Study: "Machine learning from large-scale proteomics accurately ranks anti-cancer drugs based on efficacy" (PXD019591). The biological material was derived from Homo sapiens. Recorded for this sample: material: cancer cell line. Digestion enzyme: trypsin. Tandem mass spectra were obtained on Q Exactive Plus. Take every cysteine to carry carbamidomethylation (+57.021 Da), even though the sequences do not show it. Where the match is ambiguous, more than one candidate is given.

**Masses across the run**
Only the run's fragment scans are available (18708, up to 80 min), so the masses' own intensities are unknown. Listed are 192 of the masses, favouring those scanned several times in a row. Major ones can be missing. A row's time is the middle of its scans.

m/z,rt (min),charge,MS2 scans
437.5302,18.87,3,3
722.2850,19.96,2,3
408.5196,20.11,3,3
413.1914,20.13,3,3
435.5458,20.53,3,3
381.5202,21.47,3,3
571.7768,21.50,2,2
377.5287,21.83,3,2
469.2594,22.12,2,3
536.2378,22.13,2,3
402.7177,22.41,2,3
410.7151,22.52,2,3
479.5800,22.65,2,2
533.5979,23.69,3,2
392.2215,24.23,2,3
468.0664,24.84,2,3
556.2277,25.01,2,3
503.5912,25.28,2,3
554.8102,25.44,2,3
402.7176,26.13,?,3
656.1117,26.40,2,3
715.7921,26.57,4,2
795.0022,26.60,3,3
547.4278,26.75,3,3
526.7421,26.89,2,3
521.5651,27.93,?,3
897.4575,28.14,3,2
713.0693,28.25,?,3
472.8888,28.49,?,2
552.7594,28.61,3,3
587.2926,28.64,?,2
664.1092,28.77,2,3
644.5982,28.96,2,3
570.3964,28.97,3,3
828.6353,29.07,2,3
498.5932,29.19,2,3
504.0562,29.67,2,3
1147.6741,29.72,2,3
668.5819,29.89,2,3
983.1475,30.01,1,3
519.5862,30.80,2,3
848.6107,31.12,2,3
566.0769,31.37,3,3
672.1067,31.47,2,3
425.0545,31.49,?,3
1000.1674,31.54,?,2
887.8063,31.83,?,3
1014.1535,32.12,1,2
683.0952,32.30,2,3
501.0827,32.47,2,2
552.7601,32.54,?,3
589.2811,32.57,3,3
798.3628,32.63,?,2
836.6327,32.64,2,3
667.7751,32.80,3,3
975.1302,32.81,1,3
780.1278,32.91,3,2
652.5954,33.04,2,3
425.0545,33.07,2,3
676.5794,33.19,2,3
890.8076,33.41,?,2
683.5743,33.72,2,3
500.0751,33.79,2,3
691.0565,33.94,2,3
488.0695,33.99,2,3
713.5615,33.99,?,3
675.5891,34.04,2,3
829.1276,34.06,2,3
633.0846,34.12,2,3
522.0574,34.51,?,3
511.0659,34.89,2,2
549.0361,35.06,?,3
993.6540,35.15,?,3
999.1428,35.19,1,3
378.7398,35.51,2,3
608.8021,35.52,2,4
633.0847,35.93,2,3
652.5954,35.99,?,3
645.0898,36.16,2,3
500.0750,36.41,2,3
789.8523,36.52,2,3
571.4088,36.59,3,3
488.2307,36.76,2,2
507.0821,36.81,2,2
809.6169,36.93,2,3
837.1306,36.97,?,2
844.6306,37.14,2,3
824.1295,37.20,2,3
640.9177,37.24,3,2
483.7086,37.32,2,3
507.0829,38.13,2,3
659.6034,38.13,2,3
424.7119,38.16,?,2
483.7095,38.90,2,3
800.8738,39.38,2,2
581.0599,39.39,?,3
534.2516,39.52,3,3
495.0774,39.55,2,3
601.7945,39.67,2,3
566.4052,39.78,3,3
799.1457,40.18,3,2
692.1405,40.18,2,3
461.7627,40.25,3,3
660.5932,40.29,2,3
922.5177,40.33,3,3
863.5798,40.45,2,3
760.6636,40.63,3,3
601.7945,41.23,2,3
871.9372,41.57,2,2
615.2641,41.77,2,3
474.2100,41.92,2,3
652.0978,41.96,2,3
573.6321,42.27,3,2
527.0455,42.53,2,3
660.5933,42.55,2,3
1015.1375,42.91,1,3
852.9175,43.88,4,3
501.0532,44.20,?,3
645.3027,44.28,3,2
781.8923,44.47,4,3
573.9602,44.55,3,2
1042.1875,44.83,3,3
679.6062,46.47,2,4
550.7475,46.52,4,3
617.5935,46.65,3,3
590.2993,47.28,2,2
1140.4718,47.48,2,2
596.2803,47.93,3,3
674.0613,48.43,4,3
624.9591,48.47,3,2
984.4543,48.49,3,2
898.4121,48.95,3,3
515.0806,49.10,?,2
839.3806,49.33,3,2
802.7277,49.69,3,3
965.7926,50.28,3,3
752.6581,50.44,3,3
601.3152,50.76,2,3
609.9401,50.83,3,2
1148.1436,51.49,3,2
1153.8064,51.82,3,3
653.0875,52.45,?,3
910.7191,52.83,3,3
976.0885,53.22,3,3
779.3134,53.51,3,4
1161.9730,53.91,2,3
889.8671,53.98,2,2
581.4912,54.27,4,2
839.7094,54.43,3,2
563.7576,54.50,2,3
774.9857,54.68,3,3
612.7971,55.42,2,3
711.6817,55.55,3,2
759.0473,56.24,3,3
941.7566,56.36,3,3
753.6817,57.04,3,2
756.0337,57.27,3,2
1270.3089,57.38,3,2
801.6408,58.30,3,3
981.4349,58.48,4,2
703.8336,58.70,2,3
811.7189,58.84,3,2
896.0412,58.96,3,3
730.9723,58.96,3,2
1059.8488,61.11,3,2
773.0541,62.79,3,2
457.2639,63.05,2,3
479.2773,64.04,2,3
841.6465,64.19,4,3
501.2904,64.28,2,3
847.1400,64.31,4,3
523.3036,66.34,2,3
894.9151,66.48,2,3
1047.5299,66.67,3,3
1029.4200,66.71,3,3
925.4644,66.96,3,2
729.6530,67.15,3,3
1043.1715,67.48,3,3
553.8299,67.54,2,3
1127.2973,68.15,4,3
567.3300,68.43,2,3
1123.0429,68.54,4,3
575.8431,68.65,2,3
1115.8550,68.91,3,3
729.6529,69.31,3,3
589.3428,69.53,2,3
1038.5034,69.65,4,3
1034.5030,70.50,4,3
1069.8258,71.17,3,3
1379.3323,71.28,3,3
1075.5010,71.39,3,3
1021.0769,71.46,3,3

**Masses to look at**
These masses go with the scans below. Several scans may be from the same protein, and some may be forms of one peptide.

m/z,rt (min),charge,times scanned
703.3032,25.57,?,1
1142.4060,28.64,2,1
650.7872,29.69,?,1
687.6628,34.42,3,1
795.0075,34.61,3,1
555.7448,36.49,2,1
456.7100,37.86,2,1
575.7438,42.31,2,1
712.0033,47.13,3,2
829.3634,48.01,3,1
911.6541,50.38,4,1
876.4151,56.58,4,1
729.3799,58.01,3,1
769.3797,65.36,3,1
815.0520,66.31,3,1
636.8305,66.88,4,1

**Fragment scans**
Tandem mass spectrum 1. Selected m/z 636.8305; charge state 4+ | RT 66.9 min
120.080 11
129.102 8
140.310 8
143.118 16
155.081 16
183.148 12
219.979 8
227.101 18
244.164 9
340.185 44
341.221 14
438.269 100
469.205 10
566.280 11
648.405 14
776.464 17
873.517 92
Proposed sequence: GIPLATGDTS(ph)PEPELLPGAPLPPPK
Match probability: 0.70
Also possible: GIPLATGDT(ph)SPEPELLPGAPLPPPK [0.10]; GIPLAT(ph)GDTSPEPELLPGAPLPPPK [0.10]
From: Eukaryotic translation initiation factor 3 subunit G (EIF3G, O75821)
Peak assignments (best match):
129.102  y1-H2O
143.118  a2
155.081  internal PG
227.101  internal PE
244.164  y2
340.185  internal PEL
341.221  y3
438.269  y4
566.280  internal PEPEL
648.405  y6
776.464  y8
873.517  y9

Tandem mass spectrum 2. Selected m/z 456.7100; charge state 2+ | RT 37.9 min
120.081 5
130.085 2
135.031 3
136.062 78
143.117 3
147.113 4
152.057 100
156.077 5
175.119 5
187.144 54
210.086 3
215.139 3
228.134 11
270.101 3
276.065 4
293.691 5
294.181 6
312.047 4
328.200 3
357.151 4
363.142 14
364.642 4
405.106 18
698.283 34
Proposed sequence: unidentified

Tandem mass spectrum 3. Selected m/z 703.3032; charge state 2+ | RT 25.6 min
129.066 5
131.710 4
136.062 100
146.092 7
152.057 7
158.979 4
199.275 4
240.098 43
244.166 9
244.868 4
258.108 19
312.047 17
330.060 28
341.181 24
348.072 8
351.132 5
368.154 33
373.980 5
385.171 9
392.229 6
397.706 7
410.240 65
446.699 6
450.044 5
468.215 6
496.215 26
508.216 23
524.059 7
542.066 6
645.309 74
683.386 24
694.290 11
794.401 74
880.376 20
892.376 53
Proposed sequence: QQQEPTGEPS(ph)PK
Match probability: 0.90
From: High mobility group protein HMGI-C (HMGA2, P52926)
Peak assignments:
240.098  b2-NH3
244.166  y2
258.108  internal QE
368.154  b3-NH3
385.171  internal EPTG
397.706  y8-H3PO4^2
410.240  y4-H3PO4
446.699  y8^2
496.215  b4-H2O
508.216  y4
694.290  y6
794.401  y8-H3PO4
880.376  b8-H2O
892.376  y8

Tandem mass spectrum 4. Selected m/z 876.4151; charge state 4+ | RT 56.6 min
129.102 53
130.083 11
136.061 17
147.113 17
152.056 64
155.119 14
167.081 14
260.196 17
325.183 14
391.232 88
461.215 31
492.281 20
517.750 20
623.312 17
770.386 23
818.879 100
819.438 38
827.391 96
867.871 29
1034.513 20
Proposed sequence: MPEANQLHLPNLNSQVDSPSSEKS(ph)PVMTPFK
Match probability: 0.25
Also possible: MPEANQLHLPNLNSQVDS(ph)PSSEKSPVMTPFK [0.20]
From: a variant or close relative of LIM and calponin homology domains-containing protein 1 (LIMCH1, Q9UPQ0), if the peptide is right
Peak assignments (best match):
129.102  y1-H2O
147.113  y1
325.183  internal LPN
391.232  y3
461.215  b8^2
492.281  y4
517.750  b9^2
623.312  y5
819.438  y7
1034.513  b9

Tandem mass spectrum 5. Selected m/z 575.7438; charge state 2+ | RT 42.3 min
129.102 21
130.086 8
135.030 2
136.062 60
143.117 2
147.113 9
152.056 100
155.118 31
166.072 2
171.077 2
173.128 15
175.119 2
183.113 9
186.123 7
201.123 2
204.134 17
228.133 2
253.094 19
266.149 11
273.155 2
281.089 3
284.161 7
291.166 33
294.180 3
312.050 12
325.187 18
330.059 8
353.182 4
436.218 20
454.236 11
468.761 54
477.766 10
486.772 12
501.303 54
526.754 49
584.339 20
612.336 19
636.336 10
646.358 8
Proposed sequence: S(ph)ITST(ph)PLSGK
Match probability: 0.80
Also possible: S(ph)ITS(ph)TPLSGK [0.10]; SIT(ph)ST(ph)PLSGK [0.05]
From: Ankycorbin (RAI14, Q9P0K7)
Peak assignments (best match):
129.102  y1-H2O
130.086  y1-NH3
147.113  y1
183.113  b2-H3PO4
186.123  y2-H2O
204.134  y2
253.094  a2
273.155  y3-H2O
281.089  b2
284.161  b3-H3PO4
291.166  y3
501.303  y5
526.754  prec-H3PO4^2
584.339  y6-H3PO4

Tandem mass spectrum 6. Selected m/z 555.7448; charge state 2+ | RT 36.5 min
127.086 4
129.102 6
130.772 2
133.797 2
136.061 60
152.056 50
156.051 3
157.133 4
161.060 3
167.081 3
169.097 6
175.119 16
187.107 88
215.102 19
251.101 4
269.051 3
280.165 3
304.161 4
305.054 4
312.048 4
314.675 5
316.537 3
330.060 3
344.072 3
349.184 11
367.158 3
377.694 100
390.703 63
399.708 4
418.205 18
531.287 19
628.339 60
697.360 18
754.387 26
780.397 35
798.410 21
Proposed sequence: DVTS(ph)PINER
Match probability: 0.99
From: Ankyrin repeat and SAM domain-containing protein 3 (ANKS3, Q6ZW76)
Peak assignments:
175.119  y1
187.107  a2
215.102  b2
269.051  internal TS(ph)
304.161  y2
314.675  y5^2
349.184  y6-H3PO4^2
399.708  y7-H3PO4^2
418.205  y3
531.287  y4
628.339  y5
697.360  y6-H3PO4
798.410  y7-H3PO4

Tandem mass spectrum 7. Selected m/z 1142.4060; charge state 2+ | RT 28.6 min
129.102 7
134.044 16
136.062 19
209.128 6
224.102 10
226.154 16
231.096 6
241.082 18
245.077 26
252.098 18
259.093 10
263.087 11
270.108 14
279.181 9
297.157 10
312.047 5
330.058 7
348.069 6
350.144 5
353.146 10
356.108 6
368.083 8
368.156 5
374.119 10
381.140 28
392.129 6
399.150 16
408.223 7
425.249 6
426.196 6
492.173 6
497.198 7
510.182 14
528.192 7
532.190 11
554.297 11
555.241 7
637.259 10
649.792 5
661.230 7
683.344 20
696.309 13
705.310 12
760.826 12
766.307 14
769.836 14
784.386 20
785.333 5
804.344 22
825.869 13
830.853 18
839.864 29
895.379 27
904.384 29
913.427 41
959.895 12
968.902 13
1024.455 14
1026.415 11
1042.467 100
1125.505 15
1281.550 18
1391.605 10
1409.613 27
Proposed sequence: KPAQEETEET(ph)SSQES(ph)AEED
Match probability: 0.20
Also possible: KPAQEETEETS(ph)SQES(ph)AEED [0.20]; KPAQEETEET(ph)SS(ph)QESAEED [0.15]; KPAQEETEETSS(ph)QES(ph)AEED [0.15]
From: High mobility group protein HMGI-C (HMGA2, P52926), if the peptide is right
Peak assignments (best match):
134.044  y1
209.128  b2-NH3
226.154  b2
245.077  y2-H2O
263.087  y2
279.181  b3-H2O
297.157  internal PAQ
368.083  internal ES(ph)A
374.119  y3-H2O
392.129  y3
408.223  b4-NH3
425.249  b4
426.196  internal PAQE
532.190  y5-H3PO4
554.297  b5
555.241  internal PAQEE
661.230  y6-H3PO4
683.344  b6
784.386  b7
913.427  b8
1024.455  b9-H2O
1042.467  b9
1125.505  b10-H3PO4

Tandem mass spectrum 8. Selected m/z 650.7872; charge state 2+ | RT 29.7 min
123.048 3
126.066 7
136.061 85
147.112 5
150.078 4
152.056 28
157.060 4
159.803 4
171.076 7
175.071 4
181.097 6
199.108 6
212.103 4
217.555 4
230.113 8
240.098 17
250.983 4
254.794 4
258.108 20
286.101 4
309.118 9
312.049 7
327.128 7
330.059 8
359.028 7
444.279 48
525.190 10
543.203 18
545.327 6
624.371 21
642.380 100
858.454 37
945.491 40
Proposed sequence: S(ph)STSSEPTPTVK
Match probability: 0.50
Also possible: SS(ph)TSSEPTPTVK [0.40]; SST(ph)SSEPTPTVK [0.05]
From: Cytospin-A (SPECC1L, Q69YQ0)
Peak assignments (best match):
147.112  y1
157.060  b2-H3PO4
175.071  internal SS
181.097  internal PT-H2O
199.108  internal PT
258.108  b3-H3PO4
444.279  y4
545.327  y5
624.371  y6-H2O
642.380  y6
858.454  y8
945.491  y9

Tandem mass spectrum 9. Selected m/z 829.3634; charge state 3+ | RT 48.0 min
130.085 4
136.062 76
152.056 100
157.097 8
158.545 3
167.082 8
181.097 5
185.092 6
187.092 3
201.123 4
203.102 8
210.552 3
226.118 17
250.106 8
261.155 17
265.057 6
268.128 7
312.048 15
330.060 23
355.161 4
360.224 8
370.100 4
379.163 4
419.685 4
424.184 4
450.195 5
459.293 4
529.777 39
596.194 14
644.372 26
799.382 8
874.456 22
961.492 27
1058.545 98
Proposed sequence: TTS(ph)PEPQES(ph)PTLPSTEGQVVNK
Match probability: 0.60
Also possible: TT(ph)SPEPQES(ph)PTLPSTEGQVVNK [0.10]; T(ph)TSPEPQES(ph)PTLPSTEGQVVNK [0.10]; TTS(ph)PEPQESPT(ph)LPSTEGQVVNK [0.05]
From: Smoothelin (SMTN, P53814)
Peak assignments (best match):
130.085  y1-NH3
185.092  b2-H2O
203.102  b2
226.118  internal PQ
261.155  y2
265.057  internal S(ph)P
355.161  internal EPQ
360.224  y3
370.100  b3
459.293  y4
529.777  y10^2
596.194  b5
644.372  y6
874.456  y8
961.492  y9
1058.545  y10

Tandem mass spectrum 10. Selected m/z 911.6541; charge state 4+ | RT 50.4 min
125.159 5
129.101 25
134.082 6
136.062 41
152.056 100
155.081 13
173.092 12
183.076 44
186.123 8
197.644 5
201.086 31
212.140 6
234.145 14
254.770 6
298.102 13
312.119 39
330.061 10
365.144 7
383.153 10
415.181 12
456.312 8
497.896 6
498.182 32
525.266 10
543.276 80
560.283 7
Proposed sequence: EAEADLSFDSYHSTQTDLGPSLGKPGETS(ph)PPDSK
Match probability: 0.30
Also possible: EAEADLSFDSY(ph)HSTQTDLGPSLGKPGETSPPDSK [0.05]; EAEADLSFDSYHSTQTDLGPSLGKPGET(ph)SPPDSK [0.05]
From: Ankycorbin (RAI14, Q9P0K7), if the peptide is right
Peak assignments (best match):
129.101  y1-H2O
155.081  internal GP
173.092  a2
183.076  b2-H2O
186.123  internal GK
201.086  b2
234.145  y2
312.119  b3-H2O
383.153  b4-H2O
498.182  b5-H2O
525.266  y5-H2O
543.276  y5

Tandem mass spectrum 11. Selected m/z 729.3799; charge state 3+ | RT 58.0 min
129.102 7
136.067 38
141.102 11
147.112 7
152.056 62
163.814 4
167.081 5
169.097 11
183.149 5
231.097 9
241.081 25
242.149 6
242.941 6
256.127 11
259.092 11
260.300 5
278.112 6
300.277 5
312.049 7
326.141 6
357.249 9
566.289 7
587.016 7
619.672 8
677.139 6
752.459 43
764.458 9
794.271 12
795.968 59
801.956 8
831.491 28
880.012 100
Proposed sequence: not identified

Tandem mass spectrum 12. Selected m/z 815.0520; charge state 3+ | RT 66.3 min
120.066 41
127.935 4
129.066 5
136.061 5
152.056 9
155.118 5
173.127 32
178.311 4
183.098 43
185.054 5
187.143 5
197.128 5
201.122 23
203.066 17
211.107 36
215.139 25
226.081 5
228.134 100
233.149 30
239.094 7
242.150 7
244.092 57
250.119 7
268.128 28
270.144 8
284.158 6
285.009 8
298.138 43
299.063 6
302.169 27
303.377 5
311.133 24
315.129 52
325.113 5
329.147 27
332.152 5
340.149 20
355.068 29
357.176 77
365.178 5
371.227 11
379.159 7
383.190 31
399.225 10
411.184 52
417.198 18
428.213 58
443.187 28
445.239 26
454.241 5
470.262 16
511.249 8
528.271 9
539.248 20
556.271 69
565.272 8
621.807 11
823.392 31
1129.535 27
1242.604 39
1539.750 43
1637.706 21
Proposed sequence: LNEAQPSTIATS(ph)MRDSLIDSLT
Match probability: 0.20
Also possible: LNEAQPSTIATSMRDS(ph)LIDSLT [0.20]; LNEAQPSTIAT(ph)SMRDSLIDSLT [0.15]; LNEAQPS(ph)TIATSMRDSLIDSLT [0.15]
From: Eukaryotic translation initiation factor 6 (EIF6, P56537), if the peptide is right
Peak assignments (best match):
120.066  y1
173.127  internal SL-CO
185.054  internal DS-H2O
201.122  internal SL
203.066  internal DS
211.107  b2-NH3
215.139  y2-H2O
226.081  internal NE-H2O
228.134  b2
233.149  y2
244.092  internal NE
302.169  y3-H2O
311.133  internal EAQ-H2O
315.129  internal NEA
329.147  internal EAQ
340.149  b3-NH3
357.176  b3
399.225  internal PSTI
411.184  b4-NH3
417.198  y4-H2O
428.213  b4
443.187  internal NEAQ
470.262  internal PSTIA
539.248  b5-NH3
556.271  b5
823.392  b8-H2O

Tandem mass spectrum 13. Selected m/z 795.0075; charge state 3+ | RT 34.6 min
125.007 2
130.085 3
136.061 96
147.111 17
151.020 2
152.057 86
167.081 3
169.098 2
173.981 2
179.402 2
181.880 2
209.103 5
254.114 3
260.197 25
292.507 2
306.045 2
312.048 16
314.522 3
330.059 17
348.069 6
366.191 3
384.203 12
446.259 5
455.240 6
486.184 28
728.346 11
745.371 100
Proposed sequence: FVHAADSSQSES(ph)PSQPSDADIK
Match probability: 0.60
Also possible: FVHAADSSQSESPS(ph)QPSDADIK [0.10]; FVHAADSSQS(ph)ESPSQPSDADIK [0.05]; FVHAADSS(ph)QSESPSQPSDADIK [0.05]
From: Nuclear factor 1 A-type (NFIA, Q12857)
Peak assignments (best match):
130.085  y1-NH3
147.111  y1
260.197  y2
366.191  b3-H2O
384.203  b3
446.259  y4
455.240  b4
486.184  internal PSDAD
728.346  b7
745.371  y7

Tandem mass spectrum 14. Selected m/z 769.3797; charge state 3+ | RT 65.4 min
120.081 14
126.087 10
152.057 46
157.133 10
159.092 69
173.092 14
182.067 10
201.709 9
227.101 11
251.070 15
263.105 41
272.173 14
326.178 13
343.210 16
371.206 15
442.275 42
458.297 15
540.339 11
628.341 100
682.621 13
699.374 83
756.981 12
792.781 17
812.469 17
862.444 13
Proposed sequence: TALPTSGSS(ph)AGELELLAGEVPAR
Match probability: 0.20
Also possible: TALPTS(ph)GSSAGELELLAGEVPAR [0.20]; TALPTSGS(ph)SAGELELLAGEVPAR [0.20]; TALPT(ph)SGSSAGELELLAGEVPAR [0.20]
From: Epsin-1 (EPN1, Q9Y6I3)
Peak assignments (best match):
173.092  b2
326.178  y3-NH3
343.210  y3
442.275  y4
628.341  b7
699.374  y7
812.469  y8

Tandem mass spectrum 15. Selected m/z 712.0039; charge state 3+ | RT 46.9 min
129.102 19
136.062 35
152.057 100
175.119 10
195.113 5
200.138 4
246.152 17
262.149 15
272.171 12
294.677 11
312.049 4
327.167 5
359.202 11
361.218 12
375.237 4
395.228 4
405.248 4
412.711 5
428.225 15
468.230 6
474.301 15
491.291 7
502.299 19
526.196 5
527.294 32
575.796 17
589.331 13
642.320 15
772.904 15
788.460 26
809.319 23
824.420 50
Proposed sequence: KAPPPPISPTQLS(ph)DVS(ph)SPR
Match probability: 0.80
Also possible: KAPPPPISPTQLS(ph)DVSS(ph)PR [0.15]
From: Ankycorbin (RAI14, Q9P0K7)
Peak assignments (best match):
175.119  y1
200.138  b2
246.152  b5^2
272.171  y2
294.677  b6^2
327.167  internal PTQ
359.202  y3
395.228  internal PPIS
405.248  internal PPPI
428.225  y4-H3PO4
491.291  b5
502.299  internal PPPPI
526.196  y4
527.294  y5-H3PO4
589.331  internal PPPPIS
642.320  y6-H3PO4
788.460  b8
809.319  y7-H3PO4

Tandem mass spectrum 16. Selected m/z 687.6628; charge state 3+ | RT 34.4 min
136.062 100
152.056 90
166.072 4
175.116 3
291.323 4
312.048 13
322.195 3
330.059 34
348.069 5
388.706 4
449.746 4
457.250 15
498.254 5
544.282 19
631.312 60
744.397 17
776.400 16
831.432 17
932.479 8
Proposed sequence: RPPGPTTS(ph)PASTSLSSPGQR
Match probability: 0.65
Also possible: RPPGPTT(ph)SPASTSLSSPGQR [0.10]; RPPGPT(ph)TSPASTSLSSPGQR [0.10]
From: 1-phosphatidylinositol 4,5-bisphosphate phosphodiesterase beta-3 (PLCB3, Q01970)
Peak assignments (best match):
175.116  y1
388.706  b8-H3PO4^2
457.250  y4
544.282  y5
631.312  y6
744.397  y7
776.400  b8-H3PO4
831.432  y8
932.479  y9

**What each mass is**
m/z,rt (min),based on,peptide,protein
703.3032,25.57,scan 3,QQQEPTGEPS(ph)PK,HMGA2
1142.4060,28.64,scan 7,KPAQEETEET(ph)SSQES(ph)AEED (only a guess),"HMGA2, if the peptide is right"
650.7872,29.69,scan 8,S(ph)STSSEPTPTVK (site uncertain),SPECC1L
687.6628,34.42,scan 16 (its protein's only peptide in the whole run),RPPGPTTS(ph)PASTSLSSPGQR (site uncertain),PLCB3 (rests on one peptide)
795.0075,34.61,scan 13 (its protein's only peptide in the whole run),FVHAADSSQSES(ph)PSQPSDADIK (site uncertain),NFIA (rests on one peptide)
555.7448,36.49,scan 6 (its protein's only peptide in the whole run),DVTS(ph)PINER,ANKS3 (rests on one peptide)
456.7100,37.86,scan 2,not assigned,-
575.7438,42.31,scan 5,S(ph)ITST(ph)PLSGK (site uncertain),RAI14
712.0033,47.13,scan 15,KAPPPPISPTQLS(ph)DVS(ph)SPR (site uncertain),RAI14
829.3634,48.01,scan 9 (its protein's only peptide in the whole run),TTS(ph)PEPQES(ph)PTLPSTEGQVVNK (site uncertain),SMTN (rests on one peptide)
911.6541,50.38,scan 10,EAEADLSFDSYHSTQTDLGPSLGKPGETS(ph)PPDSK (only a guess),"RAI14, if the peptide is right"
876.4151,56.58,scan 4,MPEANQLHLPNLNSQVDSPSSEKS(ph)PVMTPFK (only a guess),"a variant or close relative of LIMCH1, if the peptide is right"
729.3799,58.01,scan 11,not assigned,-
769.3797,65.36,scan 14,TALPTSGSS(ph)AGELELLAGEVPAR (site uncertain),EPN1
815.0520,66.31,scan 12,LNEAQPSTIATS(ph)MRDSLIDSLT (only a guess),"EIF6, if the peptide is right"
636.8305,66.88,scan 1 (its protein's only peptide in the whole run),GIPLATGDTS(ph)PEPELLPGAPLPPPK (site uncertain),EIF3G (rests on one peptide)

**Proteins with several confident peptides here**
- Scans 5 and 15: 2 peptides of Ankycorbin (RAI14, Q9P0K7). These scans cover residues 274-302 of its 980 residues. Scan 10 may belong here too.